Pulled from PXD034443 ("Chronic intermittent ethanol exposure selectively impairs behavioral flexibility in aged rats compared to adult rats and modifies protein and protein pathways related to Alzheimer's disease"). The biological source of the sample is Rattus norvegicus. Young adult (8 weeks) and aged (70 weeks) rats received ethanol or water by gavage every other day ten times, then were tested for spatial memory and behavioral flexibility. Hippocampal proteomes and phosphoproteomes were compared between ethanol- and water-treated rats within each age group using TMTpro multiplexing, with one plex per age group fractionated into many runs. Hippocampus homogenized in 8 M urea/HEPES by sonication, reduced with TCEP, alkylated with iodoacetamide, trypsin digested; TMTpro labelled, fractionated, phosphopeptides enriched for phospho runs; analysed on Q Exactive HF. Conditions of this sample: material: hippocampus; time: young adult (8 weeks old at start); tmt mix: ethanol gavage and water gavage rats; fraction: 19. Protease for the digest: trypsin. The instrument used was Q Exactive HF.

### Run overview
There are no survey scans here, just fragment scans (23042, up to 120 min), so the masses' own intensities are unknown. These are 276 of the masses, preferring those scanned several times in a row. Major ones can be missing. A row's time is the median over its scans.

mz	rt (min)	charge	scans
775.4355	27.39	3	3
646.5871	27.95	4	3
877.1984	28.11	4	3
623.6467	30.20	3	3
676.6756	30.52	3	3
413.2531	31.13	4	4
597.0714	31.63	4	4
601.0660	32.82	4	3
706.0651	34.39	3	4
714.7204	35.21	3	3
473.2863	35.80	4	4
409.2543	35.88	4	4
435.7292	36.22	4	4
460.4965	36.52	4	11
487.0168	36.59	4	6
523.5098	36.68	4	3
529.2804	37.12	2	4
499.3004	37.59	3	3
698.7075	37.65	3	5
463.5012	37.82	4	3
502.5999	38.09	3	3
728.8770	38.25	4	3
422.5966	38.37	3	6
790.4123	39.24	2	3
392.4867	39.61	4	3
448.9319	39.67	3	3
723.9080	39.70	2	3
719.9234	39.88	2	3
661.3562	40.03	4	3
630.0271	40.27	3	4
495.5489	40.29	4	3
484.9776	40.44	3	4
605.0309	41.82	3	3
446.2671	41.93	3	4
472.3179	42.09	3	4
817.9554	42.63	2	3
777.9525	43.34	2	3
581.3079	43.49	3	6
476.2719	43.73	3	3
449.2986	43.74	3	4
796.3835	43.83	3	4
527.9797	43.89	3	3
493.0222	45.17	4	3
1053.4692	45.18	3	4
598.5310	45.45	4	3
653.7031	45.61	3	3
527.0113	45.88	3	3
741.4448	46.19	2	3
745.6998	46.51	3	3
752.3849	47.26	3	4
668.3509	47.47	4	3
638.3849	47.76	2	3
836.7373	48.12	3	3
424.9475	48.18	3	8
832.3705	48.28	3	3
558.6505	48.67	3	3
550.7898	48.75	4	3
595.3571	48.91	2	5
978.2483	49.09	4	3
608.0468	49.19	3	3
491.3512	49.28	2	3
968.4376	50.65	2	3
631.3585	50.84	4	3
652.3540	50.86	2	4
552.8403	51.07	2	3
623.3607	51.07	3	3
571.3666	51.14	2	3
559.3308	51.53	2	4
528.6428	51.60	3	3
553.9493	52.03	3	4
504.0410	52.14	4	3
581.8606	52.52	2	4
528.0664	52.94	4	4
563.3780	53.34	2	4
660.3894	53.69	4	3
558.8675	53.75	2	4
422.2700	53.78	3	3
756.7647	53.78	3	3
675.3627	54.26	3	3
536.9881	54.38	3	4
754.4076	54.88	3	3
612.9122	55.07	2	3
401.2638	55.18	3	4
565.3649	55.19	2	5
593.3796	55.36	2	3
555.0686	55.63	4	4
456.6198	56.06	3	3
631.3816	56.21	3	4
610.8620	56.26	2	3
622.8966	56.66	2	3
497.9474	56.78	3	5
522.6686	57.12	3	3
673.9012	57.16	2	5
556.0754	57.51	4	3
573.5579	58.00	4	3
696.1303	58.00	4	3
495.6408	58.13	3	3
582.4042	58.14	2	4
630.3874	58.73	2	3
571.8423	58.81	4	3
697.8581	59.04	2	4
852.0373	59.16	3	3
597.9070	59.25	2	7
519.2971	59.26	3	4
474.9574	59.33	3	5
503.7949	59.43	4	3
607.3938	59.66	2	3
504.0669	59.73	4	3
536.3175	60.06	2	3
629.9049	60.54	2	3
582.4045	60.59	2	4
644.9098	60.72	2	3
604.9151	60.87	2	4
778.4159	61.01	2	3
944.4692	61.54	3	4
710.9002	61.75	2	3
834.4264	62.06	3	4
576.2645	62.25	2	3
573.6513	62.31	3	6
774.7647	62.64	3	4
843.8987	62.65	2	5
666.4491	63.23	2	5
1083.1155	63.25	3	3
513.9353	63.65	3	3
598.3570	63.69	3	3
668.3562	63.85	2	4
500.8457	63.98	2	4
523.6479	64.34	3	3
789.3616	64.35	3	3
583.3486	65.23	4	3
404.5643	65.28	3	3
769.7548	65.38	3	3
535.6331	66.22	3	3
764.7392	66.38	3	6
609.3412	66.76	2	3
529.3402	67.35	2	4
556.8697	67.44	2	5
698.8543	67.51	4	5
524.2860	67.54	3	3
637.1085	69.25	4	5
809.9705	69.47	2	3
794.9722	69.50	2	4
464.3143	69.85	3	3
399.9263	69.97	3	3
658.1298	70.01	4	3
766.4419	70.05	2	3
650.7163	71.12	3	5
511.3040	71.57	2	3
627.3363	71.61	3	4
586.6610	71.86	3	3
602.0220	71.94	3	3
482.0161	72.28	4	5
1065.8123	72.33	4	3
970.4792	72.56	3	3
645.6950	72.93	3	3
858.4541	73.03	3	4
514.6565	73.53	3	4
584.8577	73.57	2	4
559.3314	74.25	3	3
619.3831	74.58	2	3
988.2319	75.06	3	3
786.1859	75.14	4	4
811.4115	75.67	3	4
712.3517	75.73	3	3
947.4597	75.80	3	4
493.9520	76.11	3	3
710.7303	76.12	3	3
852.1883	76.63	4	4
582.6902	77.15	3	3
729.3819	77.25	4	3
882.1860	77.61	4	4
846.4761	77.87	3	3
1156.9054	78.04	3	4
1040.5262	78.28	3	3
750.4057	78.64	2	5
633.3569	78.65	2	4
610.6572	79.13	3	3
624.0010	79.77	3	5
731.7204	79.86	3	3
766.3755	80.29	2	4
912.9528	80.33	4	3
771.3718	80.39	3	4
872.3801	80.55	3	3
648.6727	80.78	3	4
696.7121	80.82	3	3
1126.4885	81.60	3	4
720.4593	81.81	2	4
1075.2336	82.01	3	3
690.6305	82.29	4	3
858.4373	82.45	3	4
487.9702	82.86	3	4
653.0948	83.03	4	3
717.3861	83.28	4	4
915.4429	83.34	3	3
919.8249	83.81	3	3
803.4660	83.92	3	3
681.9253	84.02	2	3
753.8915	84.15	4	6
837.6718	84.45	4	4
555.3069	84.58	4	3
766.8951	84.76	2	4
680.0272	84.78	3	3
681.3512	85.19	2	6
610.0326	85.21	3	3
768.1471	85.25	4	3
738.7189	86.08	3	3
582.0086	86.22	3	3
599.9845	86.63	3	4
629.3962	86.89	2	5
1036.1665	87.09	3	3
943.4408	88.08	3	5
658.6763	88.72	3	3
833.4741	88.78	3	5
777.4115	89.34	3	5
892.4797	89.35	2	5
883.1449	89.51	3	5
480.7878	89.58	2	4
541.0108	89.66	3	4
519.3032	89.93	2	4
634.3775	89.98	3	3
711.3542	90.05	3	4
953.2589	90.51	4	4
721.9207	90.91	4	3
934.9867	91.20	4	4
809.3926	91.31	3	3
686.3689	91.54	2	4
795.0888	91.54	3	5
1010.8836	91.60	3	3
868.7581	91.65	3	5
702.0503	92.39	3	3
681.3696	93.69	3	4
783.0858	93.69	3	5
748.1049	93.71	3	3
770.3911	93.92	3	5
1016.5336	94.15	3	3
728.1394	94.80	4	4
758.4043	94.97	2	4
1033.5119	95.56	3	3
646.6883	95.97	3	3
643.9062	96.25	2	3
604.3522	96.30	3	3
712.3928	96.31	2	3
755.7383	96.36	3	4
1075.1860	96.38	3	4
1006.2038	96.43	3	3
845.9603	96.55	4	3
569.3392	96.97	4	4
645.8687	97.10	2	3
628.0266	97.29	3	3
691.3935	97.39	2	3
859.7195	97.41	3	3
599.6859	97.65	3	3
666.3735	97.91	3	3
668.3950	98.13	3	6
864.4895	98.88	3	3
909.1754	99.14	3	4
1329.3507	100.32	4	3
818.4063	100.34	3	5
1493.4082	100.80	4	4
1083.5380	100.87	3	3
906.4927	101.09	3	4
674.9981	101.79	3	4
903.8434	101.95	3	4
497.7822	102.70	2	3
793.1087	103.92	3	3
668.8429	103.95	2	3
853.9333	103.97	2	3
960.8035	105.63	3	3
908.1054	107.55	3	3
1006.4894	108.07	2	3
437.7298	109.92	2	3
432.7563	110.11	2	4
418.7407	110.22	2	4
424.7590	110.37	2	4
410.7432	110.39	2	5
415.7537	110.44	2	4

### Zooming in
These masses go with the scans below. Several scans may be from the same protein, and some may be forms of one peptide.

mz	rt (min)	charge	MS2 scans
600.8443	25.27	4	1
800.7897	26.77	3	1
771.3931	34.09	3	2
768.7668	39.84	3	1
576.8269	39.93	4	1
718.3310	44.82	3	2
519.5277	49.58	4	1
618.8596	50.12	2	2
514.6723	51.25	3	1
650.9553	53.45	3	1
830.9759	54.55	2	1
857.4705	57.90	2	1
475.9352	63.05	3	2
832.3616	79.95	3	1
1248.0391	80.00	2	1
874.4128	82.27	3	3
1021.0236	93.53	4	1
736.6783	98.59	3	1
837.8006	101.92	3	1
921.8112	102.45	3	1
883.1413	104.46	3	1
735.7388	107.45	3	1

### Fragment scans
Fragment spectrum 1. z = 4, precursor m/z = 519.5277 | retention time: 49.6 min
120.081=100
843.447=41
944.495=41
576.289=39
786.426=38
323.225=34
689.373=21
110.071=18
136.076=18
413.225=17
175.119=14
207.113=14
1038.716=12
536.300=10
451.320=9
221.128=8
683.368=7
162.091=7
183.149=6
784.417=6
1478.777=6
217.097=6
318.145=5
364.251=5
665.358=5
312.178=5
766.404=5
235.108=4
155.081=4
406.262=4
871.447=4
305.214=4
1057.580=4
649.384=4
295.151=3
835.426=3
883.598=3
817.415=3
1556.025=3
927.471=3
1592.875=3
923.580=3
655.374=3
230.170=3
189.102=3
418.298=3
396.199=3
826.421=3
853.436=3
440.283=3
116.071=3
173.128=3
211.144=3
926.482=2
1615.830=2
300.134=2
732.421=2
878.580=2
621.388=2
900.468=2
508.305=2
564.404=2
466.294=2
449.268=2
Top hit: [TMTpro]-FSTFSGSITGPLYTHR (high, 99%)
Ions assigned:
- imm. H, 110.071
- imm. F, 120.081
- imm. Y, 136.076
- internal GP, 155.081
- y1, 175.119
- internal PL-CO, 183.149
- internal FS-CO, 207.113
- internal PL, 211.144
- internal FS-H2O, 217.097
- internal FS, 235.108
- y2-NH3, 295.151
- whole tag, 305.214
- y2, 312.178
- y3-NH3, 396.199
- y3, 413.225
- y4, 576.289
- y5, 689.373
- y6, 786.426
- y7-NH3, 826.421
- y7, 843.447
- y8-H2O, 926.482
- y8-NH3, 927.471
- y8, 944.495
- y9, 1057.580

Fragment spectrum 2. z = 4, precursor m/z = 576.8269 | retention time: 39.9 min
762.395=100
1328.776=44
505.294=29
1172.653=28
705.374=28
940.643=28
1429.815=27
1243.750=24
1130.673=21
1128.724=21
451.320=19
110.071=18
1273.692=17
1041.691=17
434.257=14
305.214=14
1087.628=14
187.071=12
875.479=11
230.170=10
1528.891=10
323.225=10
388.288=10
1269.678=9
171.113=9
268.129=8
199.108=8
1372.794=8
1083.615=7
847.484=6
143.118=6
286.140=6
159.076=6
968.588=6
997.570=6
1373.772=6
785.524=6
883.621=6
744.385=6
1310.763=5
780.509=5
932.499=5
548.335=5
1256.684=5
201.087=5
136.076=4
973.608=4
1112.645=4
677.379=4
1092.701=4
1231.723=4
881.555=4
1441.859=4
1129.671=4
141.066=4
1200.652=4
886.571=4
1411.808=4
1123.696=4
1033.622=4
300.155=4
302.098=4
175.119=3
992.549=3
Top hit: [TMTpro]-EAAEGLGEDSTGK[TMTpro]K[TMTpro] (high, 99%)
Ions assigned:
- internal TG-H2O, 141.066
- internal GL-CO, 143.118
- internal TG, 159.076
- internal GL, 171.113
- internal EG, 187.071
- internal AE, 201.087
- internal EGL, 300.155
- internal GED, 302.098
- whole tag, 305.214
- b1, 434.257
- y1, 451.320
- b2, 505.294
- a3, 548.335
- a4, 677.379
- b4, 705.374
- b5-H2O, 744.385
- b5, 762.395
- a6, 847.484
- b6, 875.479
- y2, 883.621
- b7, 932.499
- y3, 940.643
- y4, 1041.691
- y5, 1128.724
- y6, 1243.750
- y7, 1372.794
- y8-H2O, 1411.808
- y8, 1429.815

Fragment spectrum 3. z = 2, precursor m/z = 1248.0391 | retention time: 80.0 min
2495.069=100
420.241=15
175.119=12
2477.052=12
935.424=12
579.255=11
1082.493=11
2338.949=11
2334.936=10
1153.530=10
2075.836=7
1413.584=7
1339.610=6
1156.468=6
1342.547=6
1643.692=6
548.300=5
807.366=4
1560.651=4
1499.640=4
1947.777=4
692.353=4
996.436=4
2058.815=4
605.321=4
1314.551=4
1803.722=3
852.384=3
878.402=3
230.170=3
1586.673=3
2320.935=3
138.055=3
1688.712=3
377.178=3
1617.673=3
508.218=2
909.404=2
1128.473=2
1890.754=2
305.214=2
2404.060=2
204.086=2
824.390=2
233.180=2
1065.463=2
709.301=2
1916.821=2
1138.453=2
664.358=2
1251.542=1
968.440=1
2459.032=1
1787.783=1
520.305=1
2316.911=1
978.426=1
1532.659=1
Top hit: [TMTpro]-DQGSC[Carbamidomethyl]GSC[Carbamidomethyl]WAFGAVEAMSDR (high, 99%)
Ions assigned:
- y1, 175.119
- whole tag, 305.214
- y3, 377.178
- b1, 420.241
- y4, 508.218
- a2, 520.305
- b2, 548.300
- y5, 579.255
- b3, 605.321
- a4, 664.358
- b4, 692.353
- y7, 807.366
- a5, 824.390
- b5, 852.384
- y8, 878.402
- b6, 909.404
- y9, 935.424
- a7, 968.440
- b7-H2O, 978.426
- b7, 996.436
- y10-NH3, 1065.463
- y10, 1082.493
- a8, 1128.473
- b8-H2O, 1138.453
- y11, 1153.530
- b8, 1156.468
- a9, 1314.551
- y12, 1339.610
- b9, 1342.547
- b10, 1413.584
- y13, 1499.640
- a11, 1532.659
- b11, 1560.651
- y14, 1586.673
- b12, 1617.673
- y15, 1643.692
- b13, 1688.712
- b14, 1787.783
- y16, 1803.722
- y17, 1890.754
- b15, 1916.821
- y18, 1947.777
- y19-NH3, 2058.815
- y19, 2075.836
- p, 2495.069

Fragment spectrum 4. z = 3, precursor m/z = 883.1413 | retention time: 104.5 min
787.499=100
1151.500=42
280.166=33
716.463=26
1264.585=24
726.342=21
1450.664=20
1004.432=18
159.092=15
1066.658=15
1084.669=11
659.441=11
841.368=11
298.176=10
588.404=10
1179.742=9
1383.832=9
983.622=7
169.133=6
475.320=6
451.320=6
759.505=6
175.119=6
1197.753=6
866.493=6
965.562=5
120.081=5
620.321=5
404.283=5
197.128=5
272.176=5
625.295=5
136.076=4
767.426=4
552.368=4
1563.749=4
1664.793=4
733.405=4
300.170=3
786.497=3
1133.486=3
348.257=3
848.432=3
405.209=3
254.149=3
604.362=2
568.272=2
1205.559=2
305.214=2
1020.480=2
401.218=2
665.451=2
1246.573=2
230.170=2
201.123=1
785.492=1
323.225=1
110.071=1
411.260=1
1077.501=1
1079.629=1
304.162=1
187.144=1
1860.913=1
Top hit: [TMTpro]-VAIAGAPVTLWIFYDTGYTER (high, 99%)
Ions assigned:
- imm. F, 120.081
- imm. Y, 136.076
- imm. W, 159.092
- internal PV-CO, 169.133
- y1, 175.119
- internal PV, 197.128
- internal VT, 201.123
- internal LW-CO, 272.176
- internal PVT-H2O, 280.166
- internal PVT, 298.176
- internal LW, 300.170
- y2, 304.162
- whole tag, 305.214
- internal TLW, 401.218
- b1, 404.283
- y3, 405.209
- internal PVTL, 411.260
- b2, 475.320
- y4, 568.272
- b3, 588.404
- y5, 625.295
- b4, 659.441
- b5, 716.463
- y6, 726.342
- a6, 759.505
- b6, 787.499
- y7, 841.368
- b8, 983.622
- y8, 1004.432
- b9-H2O, 1066.658
- b9, 1084.669
- y9-H2O, 1133.486
- y9, 1151.500
- b10-H2O, 1179.742
- b10, 1197.753
- y10-H2O, 1246.573
- y10, 1264.585
- b11, 1383.832
- y11, 1450.664
- y12, 1563.749
- y13, 1664.793
- y15, 1860.913

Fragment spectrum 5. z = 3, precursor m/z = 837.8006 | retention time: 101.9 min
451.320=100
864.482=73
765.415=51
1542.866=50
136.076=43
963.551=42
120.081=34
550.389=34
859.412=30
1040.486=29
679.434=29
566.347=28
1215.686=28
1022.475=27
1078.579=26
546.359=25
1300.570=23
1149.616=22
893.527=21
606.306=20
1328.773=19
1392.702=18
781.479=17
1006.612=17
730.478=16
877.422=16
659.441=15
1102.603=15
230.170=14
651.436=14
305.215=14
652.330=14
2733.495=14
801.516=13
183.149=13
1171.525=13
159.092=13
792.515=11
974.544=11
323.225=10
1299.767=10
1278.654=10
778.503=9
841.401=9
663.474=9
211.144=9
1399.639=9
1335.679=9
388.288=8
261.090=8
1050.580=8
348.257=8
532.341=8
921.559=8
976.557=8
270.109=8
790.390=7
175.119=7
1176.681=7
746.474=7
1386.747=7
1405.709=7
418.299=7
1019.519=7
Top hit: [TMTpro]-MSEIVVDAEGGIIDVIDK[TMTpro] (high, 99%)
Ions assigned:
- whole tag, 305.215
- y1, 451.320
- y2, 566.347
- b3, 652.330
- y3, 679.434
- b4, 765.415
- y4, 778.503
- b5, 864.482
- y5, 893.527
- b6, 963.551
- y6, 1006.612
- a7, 1050.580
- b7, 1078.579
- b8, 1149.616
- b9, 1278.654
- b10, 1335.679
- b11, 1392.702

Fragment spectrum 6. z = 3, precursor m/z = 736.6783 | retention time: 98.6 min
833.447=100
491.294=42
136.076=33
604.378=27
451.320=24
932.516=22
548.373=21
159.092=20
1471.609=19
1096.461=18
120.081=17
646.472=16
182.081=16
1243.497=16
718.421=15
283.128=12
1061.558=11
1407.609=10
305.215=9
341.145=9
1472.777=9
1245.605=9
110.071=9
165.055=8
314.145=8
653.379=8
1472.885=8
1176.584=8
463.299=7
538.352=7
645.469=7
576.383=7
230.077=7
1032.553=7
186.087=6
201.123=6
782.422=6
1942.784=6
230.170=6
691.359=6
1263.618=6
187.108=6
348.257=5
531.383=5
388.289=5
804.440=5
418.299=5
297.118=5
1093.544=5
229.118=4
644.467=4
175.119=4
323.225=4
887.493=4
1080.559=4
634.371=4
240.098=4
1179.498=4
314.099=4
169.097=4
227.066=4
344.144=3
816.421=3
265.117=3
Top hit: [TMTpro]-WINDVEDSYGQQWTY (high, 99%)
Ions assigned:
- imm. Y, 136.076
- imm. W, 159.092
- y1, 182.081
- internal GQ, 186.087
- internal VE-CO, 201.123
- internal VE, 229.118
- internal ND, 230.077
- y2-H2O, 265.117
- y2, 283.128
- whole tag, 305.215
- internal GQQ, 314.145
- internal DVE, 344.144
- a1, 463.299
- b1, 491.294
- a2, 576.383
- b2, 604.378
- b3, 718.421
- b4-NH3, 816.421
- b4, 833.447
- b5, 932.516
- b6, 1061.558
- b7, 1176.584
- b8-H2O, 1245.605
- b8, 1263.618

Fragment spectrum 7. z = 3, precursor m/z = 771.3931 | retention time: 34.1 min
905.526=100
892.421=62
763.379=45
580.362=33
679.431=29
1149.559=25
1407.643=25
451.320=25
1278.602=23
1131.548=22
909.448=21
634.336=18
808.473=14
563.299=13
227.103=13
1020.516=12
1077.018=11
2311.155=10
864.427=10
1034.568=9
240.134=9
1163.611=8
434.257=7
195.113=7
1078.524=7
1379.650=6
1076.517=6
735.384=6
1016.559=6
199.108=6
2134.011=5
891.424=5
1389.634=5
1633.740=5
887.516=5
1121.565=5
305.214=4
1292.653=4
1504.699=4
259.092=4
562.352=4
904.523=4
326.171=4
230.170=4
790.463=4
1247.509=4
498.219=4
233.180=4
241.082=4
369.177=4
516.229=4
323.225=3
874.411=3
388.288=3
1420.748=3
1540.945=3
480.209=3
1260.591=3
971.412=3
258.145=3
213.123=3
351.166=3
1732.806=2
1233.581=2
Top hit: EEAEEK[TMTpro]EEEPEVEK[TMTpro] (high, 99%)
Ions assigned:
- internal EP-CO, 199.108
- internal EP, 227.103
- b2-H2O, 241.082
- b2, 259.092
- whole tag, 305.214
- internal PEV, 326.171
- y1, 451.320
- y2-H2O, 562.352
- y2, 580.362
- y3, 679.431
- y4-H2O, 790.463
- y4, 808.473
- y5-H2O, 887.516
- y5, 905.526
- y6-H2O, 1016.559
- b6, 1020.516
- y6, 1034.568
- a7, 1121.565
- b7-H2O, 1131.548
- b7, 1149.559
- y7, 1163.611
- b8-H2O, 1260.591
- b8, 1278.602
- y8, 1292.653
- a9, 1379.650
- b9-H2O, 1389.634
- b9, 1407.643
- b10, 1504.699
- b11, 1633.740
- b12, 1732.806

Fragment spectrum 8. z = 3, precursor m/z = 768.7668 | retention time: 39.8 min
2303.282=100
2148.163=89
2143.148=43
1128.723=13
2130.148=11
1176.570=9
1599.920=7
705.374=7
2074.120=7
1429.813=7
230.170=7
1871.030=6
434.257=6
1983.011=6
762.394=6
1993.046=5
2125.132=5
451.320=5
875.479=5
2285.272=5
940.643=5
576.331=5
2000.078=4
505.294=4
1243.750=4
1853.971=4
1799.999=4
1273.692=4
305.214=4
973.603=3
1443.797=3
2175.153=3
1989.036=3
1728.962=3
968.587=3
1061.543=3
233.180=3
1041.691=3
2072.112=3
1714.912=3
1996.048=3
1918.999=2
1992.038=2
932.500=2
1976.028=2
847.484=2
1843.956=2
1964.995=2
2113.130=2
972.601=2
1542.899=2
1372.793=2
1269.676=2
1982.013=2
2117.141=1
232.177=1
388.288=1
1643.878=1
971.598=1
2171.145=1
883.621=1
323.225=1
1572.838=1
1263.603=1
The same neutral mass as scan 2, at another charge and at about the same time. The peaks in common include scan 2's y1, y2, y3, y4, y5, y6, y7 and y8.
Top hit: [TMTpro]-EAAEGLGEDSTGK[TMTpro]K[TMTpro] (high, 99%)
Ions assigned:
- whole tag, 305.214
- b1, 434.257
- y1, 451.320
- b2, 505.294
- b3, 576.331
- b4, 705.374
- b5, 762.394
- a6, 847.484
- b6, 875.479
- y2, 883.621
- b7, 932.500
- y3, 940.643
- y4, 1041.691
- b8, 1061.543
- y5, 1128.723
- b9, 1176.570
- y6, 1243.750
- b10, 1263.603
- y7, 1372.793
- y8, 1429.813
- y9, 1542.899
- y10, 1599.920
- y11, 1728.962
- y12, 1799.999
- b13, 1853.971
- y13, 1871.030

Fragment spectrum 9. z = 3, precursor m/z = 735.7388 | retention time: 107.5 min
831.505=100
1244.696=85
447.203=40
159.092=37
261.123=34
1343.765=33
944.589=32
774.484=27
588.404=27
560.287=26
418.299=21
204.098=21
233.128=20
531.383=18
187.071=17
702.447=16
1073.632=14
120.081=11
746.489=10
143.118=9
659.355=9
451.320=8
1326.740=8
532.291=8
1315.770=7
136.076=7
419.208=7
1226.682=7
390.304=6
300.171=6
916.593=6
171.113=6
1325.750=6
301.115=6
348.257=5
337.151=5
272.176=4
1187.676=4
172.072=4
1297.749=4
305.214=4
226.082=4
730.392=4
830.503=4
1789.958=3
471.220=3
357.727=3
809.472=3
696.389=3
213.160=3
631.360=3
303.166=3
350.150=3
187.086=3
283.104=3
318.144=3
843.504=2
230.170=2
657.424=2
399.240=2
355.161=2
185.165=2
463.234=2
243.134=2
Top hit: [TMTpro]-ILGWGIENGVPYWLVAN (high, 99%)
Ions assigned:
- imm. Y, 136.076
- internal LG-CO, 143.118
- imm. W, 159.092
- internal LG, 171.113
- internal NG, 172.072
- internal LV-CO, 185.165
- y2-NH3, 187.071
- y2, 204.098
- internal LV, 213.160
- internal PY-CO, 233.128
- internal IE, 243.134
- internal PY, 261.123
- internal WL-CO, 272.176
- internal ENG-H2O, 283.104
- internal WL, 300.171
- internal ENG, 301.115
- y3, 303.166
- whole tag, 305.214
- internal YW, 350.150
- a1, 390.304
- internal WLV, 399.240
- b1, 418.299
- internal PYW, 447.203
- internal YWL, 463.234
- b2, 531.383
- internal PYWL, 560.287
- b3, 588.404
- internal PYWLV, 659.355
- internal PYWLVA, 730.392
- a4, 746.489
- b4, 774.484
- b5, 831.505
- a6, 916.593
- b6, 944.589
- b7, 1073.632
- b8, 1187.676
- b9-H2O, 1226.682
- b9, 1244.696
- a10, 1315.770
- b10-H2O, 1325.750
- b10-NH3, 1326.740
- b10, 1343.765
- b13, 1789.958

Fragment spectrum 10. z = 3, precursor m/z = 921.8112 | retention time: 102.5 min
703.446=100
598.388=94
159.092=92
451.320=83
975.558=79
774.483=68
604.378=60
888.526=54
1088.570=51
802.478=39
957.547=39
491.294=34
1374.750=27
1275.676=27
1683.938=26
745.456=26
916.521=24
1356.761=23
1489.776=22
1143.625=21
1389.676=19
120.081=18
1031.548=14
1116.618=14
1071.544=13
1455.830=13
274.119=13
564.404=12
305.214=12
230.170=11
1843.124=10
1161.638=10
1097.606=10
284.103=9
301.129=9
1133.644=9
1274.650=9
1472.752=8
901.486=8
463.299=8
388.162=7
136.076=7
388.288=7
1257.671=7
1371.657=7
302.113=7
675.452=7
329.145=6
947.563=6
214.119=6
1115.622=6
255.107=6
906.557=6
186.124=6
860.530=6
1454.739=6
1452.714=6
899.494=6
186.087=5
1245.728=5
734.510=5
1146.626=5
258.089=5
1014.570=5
Top hit: [TMTpro]-WLVANSWNVDWGDNGFFK[TMTpro] (high, 99%)
Ions assigned:
- imm. F, 120.081
- imm. W, 159.092
- internal AN, 186.087
- internal NV-CO, 186.124
- internal NV, 214.119
- internal SW, 274.119
- internal WN, 301.129
- internal DW, 302.113
- whole tag, 305.214
- internal NVD, 329.145
- internal NSW, 388.162
- y1, 451.320
- a1, 463.299
- b1, 491.294
- y2, 598.388
- b2, 604.378
- a3, 675.452
- b3, 703.446
- y3, 745.456
- b4, 774.483
- y4, 802.478
- a5, 860.530
- b5, 888.526
- y5-NH3, 899.494
- y5, 916.521
- a6, 947.563
- b6-H2O, 957.547
- b6, 975.558
- y6, 1031.548
- y7-NH3, 1071.544
- y7, 1088.570
- a7, 1133.644
- b7-H2O, 1143.625
- b7, 1161.638
- b8-H2O, 1257.671
- y8, 1274.650
- b8, 1275.676
- y9-H2O, 1371.657
- b9, 1374.750
- y9, 1389.676
- b10-NH3, 1472.752
- b10, 1489.776

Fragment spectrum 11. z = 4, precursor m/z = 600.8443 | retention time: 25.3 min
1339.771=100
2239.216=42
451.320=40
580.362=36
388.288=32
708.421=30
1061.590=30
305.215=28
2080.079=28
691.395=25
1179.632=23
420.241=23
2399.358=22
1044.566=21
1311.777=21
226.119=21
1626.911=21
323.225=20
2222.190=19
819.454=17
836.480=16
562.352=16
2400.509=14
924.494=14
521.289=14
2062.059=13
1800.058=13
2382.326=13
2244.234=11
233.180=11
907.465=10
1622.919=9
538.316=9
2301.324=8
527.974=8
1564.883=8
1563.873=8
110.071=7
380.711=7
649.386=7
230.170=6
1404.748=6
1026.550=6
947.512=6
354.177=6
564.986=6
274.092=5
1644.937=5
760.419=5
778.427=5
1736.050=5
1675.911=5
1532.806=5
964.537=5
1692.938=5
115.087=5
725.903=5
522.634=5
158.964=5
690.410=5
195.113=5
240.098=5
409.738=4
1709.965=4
Top hit: DTK[TMTpro]EEK[TMTpro]PQQQEK[TMTpro] (high, 99%)
Ions assigned:
- internal PQ, 226.119
- whole tag, 305.215
- internal PQQ, 354.177
- b4-H2O^2, 380.711
- y4-H2O^2, 409.738
- y1, 451.320
- y2-H2O, 562.352
- b9^3, 564.986
- y2, 580.362
- b3, 649.386
- y3-H2O, 690.410
- y3-NH3, 691.395
- y3, 708.421
- b4-H2O, 760.419
- b4, 778.427
- y4-NH3, 819.454
- y4, 836.480
- b5, 907.465
- y5-NH3, 947.512
- y5, 964.537
- y6-NH3, 1044.566
- y6, 1061.590
- a6, 1311.777
- b6, 1339.771
- b8, 1564.883
- b9-NH3, 1675.911
- b9, 1692.938

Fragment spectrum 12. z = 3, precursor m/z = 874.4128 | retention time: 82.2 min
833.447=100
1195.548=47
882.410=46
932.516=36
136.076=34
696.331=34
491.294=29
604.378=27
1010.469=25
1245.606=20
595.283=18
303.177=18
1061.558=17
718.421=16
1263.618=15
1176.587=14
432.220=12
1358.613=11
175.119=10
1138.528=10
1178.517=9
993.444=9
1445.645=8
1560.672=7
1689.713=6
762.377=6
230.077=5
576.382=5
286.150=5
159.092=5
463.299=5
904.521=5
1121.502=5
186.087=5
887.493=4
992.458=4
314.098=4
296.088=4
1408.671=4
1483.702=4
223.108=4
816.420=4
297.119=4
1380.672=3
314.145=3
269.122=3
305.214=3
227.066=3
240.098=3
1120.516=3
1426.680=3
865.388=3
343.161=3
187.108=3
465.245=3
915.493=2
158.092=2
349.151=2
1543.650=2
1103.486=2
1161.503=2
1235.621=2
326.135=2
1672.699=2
Relative to scan 6, this peptide measures about 413.20 Da heavier. The peaks in common include that scan's b1, b2, b3, b4, b5, b6, b7 and b8. Moved by the same mass: that scan's y1 to 595.283 (y4 here), y2 to 696.331 (y5 here).
Top hit: [TMTpro]-WINDVEDSYGQQWTYEQR (high, 99%)
Ions assigned:
- imm. Y, 136.076
- y1-NH3, 158.092
- imm. W, 159.092
- y1, 175.119
- internal GQ, 186.087
- internal ND, 230.077
- y2-NH3, 286.150
- y2, 303.177
- whole tag, 305.214
- internal GQQ, 314.145
- internal IND, 343.161
- internal YGQ, 349.151
- y3, 432.220
- a1, 463.299
- b1, 491.294
- a2, 576.382
- y4, 595.283
- b2, 604.378
- y5, 696.331
- b3, 718.421
- b4-NH3, 816.420
- b4, 833.447
- y6-NH3, 865.388
- y6, 882.410
- a5, 904.521
- b5-NH3, 915.493
- b5, 932.516
- y7-H2O, 992.458
- y7-NH3, 993.444
- y7, 1010.469
- b6, 1061.558
- y8-H2O, 1120.516
- y8-NH3, 1121.502
- y8, 1138.528
- b7, 1176.587
- y9-NH3, 1178.517
- y9, 1195.548
- a8, 1235.621
- b8-H2O, 1245.606
- b8, 1263.618
- y10, 1358.613
- b9-H2O, 1408.671
- b9, 1426.680
- y11, 1445.645
- b10, 1483.702
- y12-NH3, 1543.650
- y12, 1560.672
- y13-NH3, 1672.699
- y13, 1689.713

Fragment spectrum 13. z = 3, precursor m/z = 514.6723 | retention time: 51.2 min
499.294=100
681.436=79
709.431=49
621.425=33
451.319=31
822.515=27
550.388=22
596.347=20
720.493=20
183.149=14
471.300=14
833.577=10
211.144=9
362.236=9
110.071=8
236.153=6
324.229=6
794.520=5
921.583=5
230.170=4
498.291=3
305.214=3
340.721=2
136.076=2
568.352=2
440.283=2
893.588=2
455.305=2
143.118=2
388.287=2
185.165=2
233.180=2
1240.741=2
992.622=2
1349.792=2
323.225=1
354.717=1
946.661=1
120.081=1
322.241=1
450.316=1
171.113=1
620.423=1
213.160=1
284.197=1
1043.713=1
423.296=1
Top hit: [TMTpro]-GHPLLVAVK[TMTpro] (high, 99%)
Ions assigned:
- imm. H, 110.071
- internal VA-CO, 143.118
- internal VA, 171.113
- internal PL-CO, 183.149
- internal LV-CO, 185.165
- internal PL, 211.144
- internal LV, 213.160
- internal LVA, 284.197
- whole tag, 305.214
- internal PLL, 324.229
- b1, 362.236
- internal PLLV, 423.296
- y1, 451.319
- a2, 471.300
- b2, 499.294
- y2, 550.388
- a3, 568.352
- b3, 596.347
- y3, 621.425
- a4, 681.436
- b4, 709.431
- y4, 720.493
- a5, 794.520
- b5, 822.515
- y5, 833.577
- a6, 893.588
- b6, 921.583
- y6, 946.661
- b7, 992.622
- y7, 1043.713

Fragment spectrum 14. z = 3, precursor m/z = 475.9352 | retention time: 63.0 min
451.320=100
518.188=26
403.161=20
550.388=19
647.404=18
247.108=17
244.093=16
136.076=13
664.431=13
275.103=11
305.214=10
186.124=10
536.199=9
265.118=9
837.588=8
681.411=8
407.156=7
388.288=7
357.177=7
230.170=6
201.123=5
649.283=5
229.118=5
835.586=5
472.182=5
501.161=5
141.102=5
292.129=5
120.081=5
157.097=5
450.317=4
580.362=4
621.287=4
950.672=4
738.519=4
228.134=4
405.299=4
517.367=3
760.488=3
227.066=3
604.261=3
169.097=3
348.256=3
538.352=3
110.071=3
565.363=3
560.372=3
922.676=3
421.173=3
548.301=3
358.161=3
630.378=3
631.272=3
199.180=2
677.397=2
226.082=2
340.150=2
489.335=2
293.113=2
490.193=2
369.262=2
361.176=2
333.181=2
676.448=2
Top hit: EYQDLLNVK[TMTpro] (high, 99%)
Ions assigned:
- imm. Y, 136.076
- internal DL-CO, 201.123
- internal LN, 228.134
- internal DL, 229.118
- internal QD, 244.093
- a2, 265.118
- b2-H2O, 275.103
- internal YQ, 292.129
- b2, 293.113
- whole tag, 305.214
- internal QDL, 357.177
- b3-H2O, 403.161
- internal YQD, 407.156
- b3, 421.173
- y1, 451.320
- b4-H2O, 518.188
- b4, 536.199
- y2, 550.388
- a5, 621.287
- b5-H2O, 631.272
- y3-NH3, 647.404
- b5, 649.283
- y3, 664.431
- y4-NH3, 760.488

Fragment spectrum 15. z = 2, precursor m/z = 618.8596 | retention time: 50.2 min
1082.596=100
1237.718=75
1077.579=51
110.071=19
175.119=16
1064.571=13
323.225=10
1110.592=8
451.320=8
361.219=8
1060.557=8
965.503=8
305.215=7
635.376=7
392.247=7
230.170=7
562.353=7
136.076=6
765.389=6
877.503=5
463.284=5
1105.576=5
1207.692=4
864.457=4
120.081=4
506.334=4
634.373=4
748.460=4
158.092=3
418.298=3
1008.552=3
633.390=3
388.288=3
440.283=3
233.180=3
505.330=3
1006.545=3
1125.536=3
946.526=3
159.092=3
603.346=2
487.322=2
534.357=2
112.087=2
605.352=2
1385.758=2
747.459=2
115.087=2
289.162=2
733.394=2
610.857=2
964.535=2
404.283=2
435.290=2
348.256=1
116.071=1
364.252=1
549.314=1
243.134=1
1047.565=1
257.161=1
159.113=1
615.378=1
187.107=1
Top hit: [TMTpro]-SIELESVR (fairly high, 90%)
Ions assigned:
- imm. R-NH3, 112.087
- y1-NH3, 158.092
- y1, 175.119
- y2-NH3, 257.161
- whole tag, 305.215
- y3, 361.219
- a1, 364.252
- b1, 392.247
- b2-H2O, 487.322
- b2, 505.330
- y5, 603.346
- b3, 634.373
- b4, 747.459

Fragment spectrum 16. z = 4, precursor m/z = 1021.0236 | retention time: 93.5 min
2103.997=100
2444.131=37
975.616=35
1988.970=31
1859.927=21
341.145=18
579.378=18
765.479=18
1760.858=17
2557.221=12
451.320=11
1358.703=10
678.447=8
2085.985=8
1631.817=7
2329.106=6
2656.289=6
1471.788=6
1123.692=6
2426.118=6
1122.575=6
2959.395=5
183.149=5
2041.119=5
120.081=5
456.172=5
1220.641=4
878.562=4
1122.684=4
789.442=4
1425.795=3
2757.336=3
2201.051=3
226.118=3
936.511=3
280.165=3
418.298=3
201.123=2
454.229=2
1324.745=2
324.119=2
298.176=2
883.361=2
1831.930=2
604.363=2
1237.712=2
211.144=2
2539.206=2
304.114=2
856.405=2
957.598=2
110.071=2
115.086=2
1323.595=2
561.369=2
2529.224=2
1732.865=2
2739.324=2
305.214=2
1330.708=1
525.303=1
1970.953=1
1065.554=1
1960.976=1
Top hit: [TMTpro]-LGEGQFGEVHLC[Carbamidomethyl]EVEDPQDLVTSDFPISVQK[TMTpro] (high, 98%)
Ions assigned:
- imm. H, 110.071
- imm. F, 120.081
- internal PI-CO, 183.149
- internal VT, 201.123
- internal PI, 211.144
- internal PQ, 226.118
- internal PIS-H2O, 280.165
- internal PIS, 298.176
- internal TSD, 304.114
- whole tag, 305.214
- internal DPQ, 341.145
- b1, 418.298
- y1, 451.320
- internal PQDL, 454.229
- internal DPQD, 456.172
- internal PISVQ, 525.303
- y2-H2O, 561.369
- y2, 579.378
- b3, 604.363
- y3, 678.447
- y4, 765.479
- b5, 789.442
- y5, 878.562
- b6, 936.511
- y6-H2O, 957.598
- y6, 975.616
- b8, 1122.575
- y7, 1122.684
- y8, 1237.712
- y9, 1324.745
- a10, 1330.708
- b10, 1358.703
- y10, 1425.795
- b11, 1471.788
- b12, 1631.817
- a13, 1732.865
- b13, 1760.858
- a14, 1831.930
- b14, 1859.927
- a15, 1960.976
- b15-H2O, 1970.953
- b15, 1988.970
- b16-H2O, 2085.985
- b16, 2103.997
- b17, 2201.051
- b18, 2329.106
- b19-H2O, 2426.118
- b19, 2444.131
- a20, 2529.224
- b20-H2O, 2539.206
- b20, 2557.221
- b21, 2656.289
- b22-H2O, 2739.324
- b22, 2757.336
- b24, 2959.395

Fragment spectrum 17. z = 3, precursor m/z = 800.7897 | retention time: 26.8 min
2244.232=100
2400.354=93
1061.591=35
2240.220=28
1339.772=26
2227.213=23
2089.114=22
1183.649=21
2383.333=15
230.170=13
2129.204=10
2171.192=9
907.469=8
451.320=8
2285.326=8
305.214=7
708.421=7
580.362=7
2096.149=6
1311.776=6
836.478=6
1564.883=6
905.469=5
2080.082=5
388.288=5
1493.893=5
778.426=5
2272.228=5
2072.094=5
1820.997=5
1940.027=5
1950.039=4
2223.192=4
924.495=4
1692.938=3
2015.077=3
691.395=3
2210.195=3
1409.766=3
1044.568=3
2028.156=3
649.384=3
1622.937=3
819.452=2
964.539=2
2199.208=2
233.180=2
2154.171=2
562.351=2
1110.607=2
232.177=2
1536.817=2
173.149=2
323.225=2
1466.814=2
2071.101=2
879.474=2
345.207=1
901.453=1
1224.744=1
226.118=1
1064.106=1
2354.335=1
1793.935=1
Same neutral mass as scan 11, in a different charge state. Shared peaks include scan 11's b8, b9, y1, y2, y3, y4, y5 and y6.
Top hit: DTK[TMTpro]EEK[TMTpro]PQQQEK[TMTpro] (high, 99%)
Ions assigned:
- whole tag, 305.214
- y1, 451.320
- y2-H2O, 562.351
- y2, 580.362
- b3, 649.384
- y3-NH3, 691.395
- y3, 708.421
- b4, 778.426
- y4-NH3, 819.452
- y4, 836.478
- a5, 879.474
- b5, 907.469
- y5, 964.539
- y6-NH3, 1044.568
- y6, 1061.591
- a6, 1311.776
- b6, 1339.772
- y7, 1493.893
- b8, 1564.883
- y8, 1622.937
- b9, 1692.938
- b10, 1820.997
- b11, 1950.039
- y11, 2285.326
- p, 2400.354

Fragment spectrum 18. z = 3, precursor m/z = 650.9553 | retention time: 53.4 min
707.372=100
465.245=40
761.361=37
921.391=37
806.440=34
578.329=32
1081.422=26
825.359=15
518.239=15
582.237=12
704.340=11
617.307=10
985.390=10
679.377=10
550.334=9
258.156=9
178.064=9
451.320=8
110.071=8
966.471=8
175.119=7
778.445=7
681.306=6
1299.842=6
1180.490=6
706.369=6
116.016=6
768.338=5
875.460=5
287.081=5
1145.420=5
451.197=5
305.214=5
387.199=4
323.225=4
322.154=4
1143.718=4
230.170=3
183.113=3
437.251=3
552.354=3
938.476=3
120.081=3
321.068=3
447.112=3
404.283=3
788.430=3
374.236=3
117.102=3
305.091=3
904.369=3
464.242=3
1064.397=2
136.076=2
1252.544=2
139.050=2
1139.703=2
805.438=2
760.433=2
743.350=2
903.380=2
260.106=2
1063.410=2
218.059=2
Top hit: [TMTpro]-C[Carbamidomethyl]IEVC[Carbamidomethyl]C[Carbamidomethyl]GSVMEM[Oxidation]R (high, 99%)
Ions assigned:
- y1, 175.119
- internal C[Carbamidomethyl]G, 218.059
- y2-CH4SO, 258.156
- internal VC[Carbamidomethyl], 260.106
- internal C[Carbamidomethyl]GS-H2O, 287.081
- internal C[Carbamidomethyl]GS, 305.091
- whole tag, 305.214
- internal C[Carbamidomethyl]C[Carbamidomethyl], 321.068
- y2, 322.154
- y3-CH4SO, 387.199
- a1, 437.251
- y3, 451.197
- b1, 465.245
- y4-CH4SO, 518.239
- a2, 550.334
- b2, 578.329
- y4, 582.237
- y5-CH4SO, 617.307
- a3, 679.377
- y5, 681.306
- y6-CH4SO, 704.340
- b3, 707.372
- y7-CH4SO, 761.361
- y6, 768.338
- a4, 778.445
- b4-H2O, 788.430
- b4, 806.440
- y7, 825.359
- y8-CH4SO, 921.391
- a5, 938.476
- b5, 966.471
- y8, 985.390
- y9-CH4SO, 1081.422
- y9, 1145.420
- y10-CH4SO, 1180.490
- b8-H2O, 1252.544

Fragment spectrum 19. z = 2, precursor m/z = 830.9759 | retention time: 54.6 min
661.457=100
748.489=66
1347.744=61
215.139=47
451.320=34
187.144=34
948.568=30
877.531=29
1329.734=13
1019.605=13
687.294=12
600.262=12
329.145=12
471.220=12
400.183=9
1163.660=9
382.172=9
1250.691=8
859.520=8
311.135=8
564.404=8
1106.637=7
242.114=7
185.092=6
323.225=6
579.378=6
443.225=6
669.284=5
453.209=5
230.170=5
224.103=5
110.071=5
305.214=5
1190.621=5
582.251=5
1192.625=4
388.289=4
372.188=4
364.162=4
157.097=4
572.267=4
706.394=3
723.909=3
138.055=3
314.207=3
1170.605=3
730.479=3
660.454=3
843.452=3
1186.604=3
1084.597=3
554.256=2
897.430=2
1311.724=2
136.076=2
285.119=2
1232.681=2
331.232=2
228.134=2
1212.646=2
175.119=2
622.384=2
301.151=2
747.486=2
Top hit: TLVPSGSAAESPLK[TMTpro] (high, 99%)
Ions assigned:
- internal PS-CO, 157.097
- internal PS, 185.092
- a2, 187.144
- b2, 215.139
- internal PSG-H2O, 224.103
- internal PSG, 242.114
- whole tag, 305.214
- b3, 314.207
- internal PSGS, 329.145
- internal PSGSA, 400.183
- y1, 451.320
- internal PSGSAA, 471.220
- y2, 564.404
- y3, 661.457
- y12^2, 723.909
- y4-H2O, 730.479
- y4, 748.489
- y5-H2O, 859.520
- y5, 877.531
- y6, 948.568
- y7, 1019.605
- y8, 1106.637
- y9, 1163.660
- b13-H2O, 1192.625
- y10-H2O, 1232.681
- y10, 1250.691
- y11-H2O, 1329.734
- y11, 1347.744

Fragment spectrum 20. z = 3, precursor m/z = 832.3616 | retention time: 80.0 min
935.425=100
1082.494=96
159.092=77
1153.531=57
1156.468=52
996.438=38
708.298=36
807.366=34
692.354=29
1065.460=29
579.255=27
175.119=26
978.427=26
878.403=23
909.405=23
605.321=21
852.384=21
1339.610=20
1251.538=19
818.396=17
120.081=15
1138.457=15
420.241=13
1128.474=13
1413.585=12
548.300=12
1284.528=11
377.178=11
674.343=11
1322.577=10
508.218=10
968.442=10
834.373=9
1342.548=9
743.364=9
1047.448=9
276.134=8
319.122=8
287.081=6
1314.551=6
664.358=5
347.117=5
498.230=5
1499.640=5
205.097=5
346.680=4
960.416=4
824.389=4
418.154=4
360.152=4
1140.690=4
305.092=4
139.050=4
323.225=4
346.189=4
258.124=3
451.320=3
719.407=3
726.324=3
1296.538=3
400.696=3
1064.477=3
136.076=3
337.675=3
Same neutral mass as scan 3, at another charge and at about the same time. The peaks in common include that scan's y5, y7, y8, y9, y10, y11, y12 and y13.
Top hit: [TMTpro]-DQGSC[Carbamidomethyl]GSC[Carbamidomethyl]WAFGAVEAMSDR (high, 99%)
Ions assigned:
- imm. F, 120.081
- imm. W, 159.092
- y1, 175.119
- internal FG, 205.097
- internal WA, 258.124
- internal AFG, 276.134
- internal GSC[Carbamidomethyl]-H2O, 287.081
- internal GSC[Carbamidomethyl], 305.092
- internal C[Carbamidomethyl]W-CO, 319.122
- internal C[Carbamidomethyl]W, 347.117
- y3-NH3, 360.152
- y3, 377.178
- internal C[Carbamidomethyl]WA, 418.154
- b1, 420.241
- y4, 508.218
- b2, 548.300
- y5, 579.255
- b3, 605.321
- a4, 664.358
- b4-H2O, 674.343
- b4, 692.354
- y6, 708.298
- y7, 807.366
- a5, 824.389
- b5-H2O, 834.373
- b5, 852.384
- y8, 878.403
- b6, 909.405
- y9, 935.425
- a7, 968.442
- b7-H2O, 978.427
- b7, 996.438
- y10-H2O, 1064.477
- y10-NH3, 1065.460
- y10, 1082.494
- a8, 1128.474
- b8-H2O, 1138.457
- y11, 1153.531
- b8, 1156.468
- a9, 1314.551
- y12-NH3, 1322.577
- y12, 1339.610
- b9, 1342.548
- b10, 1413.585
- y13, 1499.640

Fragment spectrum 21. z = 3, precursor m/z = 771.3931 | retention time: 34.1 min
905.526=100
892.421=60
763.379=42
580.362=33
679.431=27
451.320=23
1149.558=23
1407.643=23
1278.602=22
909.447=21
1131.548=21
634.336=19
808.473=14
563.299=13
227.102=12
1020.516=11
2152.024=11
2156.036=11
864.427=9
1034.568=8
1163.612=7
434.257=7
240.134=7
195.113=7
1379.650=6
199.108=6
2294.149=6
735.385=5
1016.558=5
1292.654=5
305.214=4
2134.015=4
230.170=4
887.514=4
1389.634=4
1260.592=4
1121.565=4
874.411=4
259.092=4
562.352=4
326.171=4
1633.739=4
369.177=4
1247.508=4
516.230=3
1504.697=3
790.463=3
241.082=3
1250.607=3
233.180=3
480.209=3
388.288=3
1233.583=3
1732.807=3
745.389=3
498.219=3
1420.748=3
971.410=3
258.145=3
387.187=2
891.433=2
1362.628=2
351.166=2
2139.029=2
Same precursor as scan 7 and at about the same time. Shared peaks include that scan's y1, y2, y3, y4, y5, y6, y7 and y8.
Top hit: EEAEEK[TMTpro]EEEPEVEK[TMTpro] (high, 99%)
Ions assigned:
- internal EP-CO, 199.108
- internal EP, 227.102
- b2-H2O, 241.082
- b2, 259.092
- whole tag, 305.214
- internal PEV, 326.171
- y1, 451.320
- y2-H2O, 562.352
- y2, 580.362
- y3, 679.431
- y4-H2O, 790.463
- y4, 808.473
- y5-H2O, 887.514
- y5, 905.526
- y6-H2O, 1016.558
- b6, 1020.516
- y6, 1034.568
- a7, 1121.565
- b7-H2O, 1131.548
- b7, 1149.558
- y7, 1163.612
- a8, 1250.607
- b8-H2O, 1260.592
- b8, 1278.602
- y8, 1292.654
- a9, 1379.650
- b9-H2O, 1389.634
- b9, 1407.643
- b10, 1504.697
- b11, 1633.739
- b12, 1732.807

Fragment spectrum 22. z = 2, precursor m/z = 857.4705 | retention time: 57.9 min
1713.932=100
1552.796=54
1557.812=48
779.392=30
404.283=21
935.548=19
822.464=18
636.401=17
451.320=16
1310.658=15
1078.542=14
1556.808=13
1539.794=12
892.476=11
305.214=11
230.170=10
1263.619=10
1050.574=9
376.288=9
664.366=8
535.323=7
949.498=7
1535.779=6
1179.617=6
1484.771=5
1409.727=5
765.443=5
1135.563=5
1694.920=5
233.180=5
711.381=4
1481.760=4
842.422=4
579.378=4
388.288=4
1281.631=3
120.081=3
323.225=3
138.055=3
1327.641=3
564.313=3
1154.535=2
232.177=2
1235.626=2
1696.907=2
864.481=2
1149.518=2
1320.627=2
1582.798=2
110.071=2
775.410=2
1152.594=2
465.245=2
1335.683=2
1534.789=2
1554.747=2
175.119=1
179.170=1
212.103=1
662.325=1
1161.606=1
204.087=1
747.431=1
Top hit: [TMTpro]-VMEDLGEGQK[TMTpro] (high, 99%)
Ions assigned:
- whole tag, 305.214
- a1, 376.288
- b1, 404.283
- y1, 451.320
- b2, 535.323
- y2, 579.378
- y3, 636.401
- b3, 664.366
- y4-H2O, 747.431
- y4, 765.443
- b4, 779.392
- y5, 822.464
- a5, 864.481
- b5, 892.476
- y6, 935.548
- b6, 949.498
- y7, 1050.574
- b7, 1078.542
- b8, 1135.563
- y8-H2O, 1161.606
- y8, 1179.617
- a9, 1235.626
- b9, 1263.619
- y9, 1310.658
- p, 1713.932

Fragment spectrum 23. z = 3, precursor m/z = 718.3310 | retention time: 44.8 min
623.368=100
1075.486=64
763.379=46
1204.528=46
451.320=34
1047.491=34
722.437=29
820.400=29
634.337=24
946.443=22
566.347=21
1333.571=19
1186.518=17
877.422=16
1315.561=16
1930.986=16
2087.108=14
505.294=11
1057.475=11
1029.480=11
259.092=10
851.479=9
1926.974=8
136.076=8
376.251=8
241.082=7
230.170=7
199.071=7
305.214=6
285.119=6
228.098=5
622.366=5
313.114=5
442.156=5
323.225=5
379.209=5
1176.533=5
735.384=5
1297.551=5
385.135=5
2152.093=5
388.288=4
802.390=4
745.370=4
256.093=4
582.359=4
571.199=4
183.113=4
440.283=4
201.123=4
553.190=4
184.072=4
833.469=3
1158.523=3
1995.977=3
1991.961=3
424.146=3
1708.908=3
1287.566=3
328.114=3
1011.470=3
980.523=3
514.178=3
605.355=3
Top hit: [TMTpro]-AEEEGGS[Phospho]EEEVGDK[TMTpro] (high, 99%)
Ions assigned:
- internal EE-H2O, 241.082
- internal EE, 259.092
- whole tag, 305.214
- b1, 376.251
- y1, 451.320
- b2, 505.294
- y2, 566.347
- y3-H2O, 605.355
- y3, 623.368
- b3, 634.337
- y4, 722.437
- a4, 735.384
- b4-H2O, 745.370
- b4, 763.379
- b5-H2O, 802.390
- b5, 820.400
- y5-H2O, 833.469
- y5, 851.479
- b6, 877.422
- b7-H3PO4, 946.443
- y6, 980.523
- b8-H3PO4, 1075.486
- b9-H3PO4, 1204.528

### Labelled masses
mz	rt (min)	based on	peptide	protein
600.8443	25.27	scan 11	DTK[TMTpro]EEK[TMTpro]PQQQEK[TMTpro]	Nefm
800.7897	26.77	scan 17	DTK[TMTpro]EEK[TMTpro]PQQQEK[TMTpro]	Nefm
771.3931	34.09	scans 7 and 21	EEAEEK[TMTpro]EEEPEVEK[TMTpro]	Nefm
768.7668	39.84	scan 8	[TMTpro]-EAAEGLGEDSTGK[TMTpro]K[TMTpro]	Cracdl
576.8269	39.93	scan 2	[TMTpro]-EAAEGLGEDSTGK[TMTpro]K[TMTpro]	Cracdl
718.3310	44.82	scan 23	[TMTpro]-AEEEGGS[Phospho]EEEVGDK[TMTpro]	Nefm
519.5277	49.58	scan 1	[TMTpro]-FSTFSGSITGPLYTHR	Nefm
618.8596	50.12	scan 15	[TMTpro]-SIELESVR	Nefm
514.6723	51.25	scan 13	[TMTpro]-GHPLLVAVK[TMTpro]	Ddr1
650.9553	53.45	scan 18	[TMTpro]-C[Carbamidomethyl]IEVC[Carbamidomethyl]C[Carbamidomethyl]GSVMEM[Oxidation]R	Atp1a1
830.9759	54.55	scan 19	TLVPSGSAAESPLK[TMTpro]	Cracdl
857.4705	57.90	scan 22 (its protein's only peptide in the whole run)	[TMTpro]-VMEDLGEGQK[TMTpro]	Pls3 (rests on one peptide)
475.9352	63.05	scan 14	EYQDLLNVK[TMTpro]	Nefm (or a close relative)
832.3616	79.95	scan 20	[TMTpro]-DQGSC[Carbamidomethyl]GSC[Carbamidomethyl]WAFGAVEAMSDR	Ctsb
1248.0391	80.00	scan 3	[TMTpro]-DQGSC[Carbamidomethyl]GSC[Carbamidomethyl]WAFGAVEAMSDR	Ctsb
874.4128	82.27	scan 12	[TMTpro]-WINDVEDSYGQQWTYEQR	Atp1a1
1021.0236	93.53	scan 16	[TMTpro]-LGEGQFGEVHLC[Carbamidomethyl]EVEDPQDLVTSDFPISVQK[TMTpro]	Ddr1
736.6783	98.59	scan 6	[TMTpro]-WINDVEDSYGQQWTY	Atp1a1
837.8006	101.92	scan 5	[TMTpro]-MSEIVVDAEGGIIDVIDK[TMTpro]	Dpp8
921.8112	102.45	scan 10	[TMTpro]-WLVANSWNVDWGDNGFFK[TMTpro]	Ctsb
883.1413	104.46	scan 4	[TMTpro]-VAIAGAPVTLWIFYDTGYTER	Dpp8
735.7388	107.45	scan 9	[TMTpro]-ILGWGIENGVPYWLVAN	Ctsb

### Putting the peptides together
- Scans 1, 7, 11, 14, 15, 17, 21 and 23: 6 peptides of Neurofilament medium polypeptide (Nefm, P12839). These scans cover residues 327-334, 382-390, 411-426, 489-502, 691-702 and 707-720 of its 846 residues. 1 of the peptides could also come from a close relative.
- Scans 2, 8 and 19: 2 peptides of CRACD like (Cracdl, A0A8I6AQQ3). These scans cover residues 41-54 and 708-721 of its 1160 residues.
- Scans 3, 9, 10 and 20: 3 peptides of Cathepsin B (Ctsb, P00787). These scans cover residues 101-120 and 282-311 of its 339 residues.
- Scans 4 and 5: 2 peptides of dipeptidyl-peptidase IV (Dpp8, A6J5D8). These scans cover residues 339-356 and 768-788 of its 892 residues.
- Scans 6, 12 and 18: 3 peptides of Sodium/potassium-transporting ATPase subunit alpha-1 (Atp1a1, P06685). These scans cover residues 459-471 and 894-911 of its 1023 residues.
- Scans 13 and 16: 2 peptides of Epithelial discoidin domain-containing receptor 1 (Ddr1, A6KT95). These scans cover residues 613-652 of its 910 residues.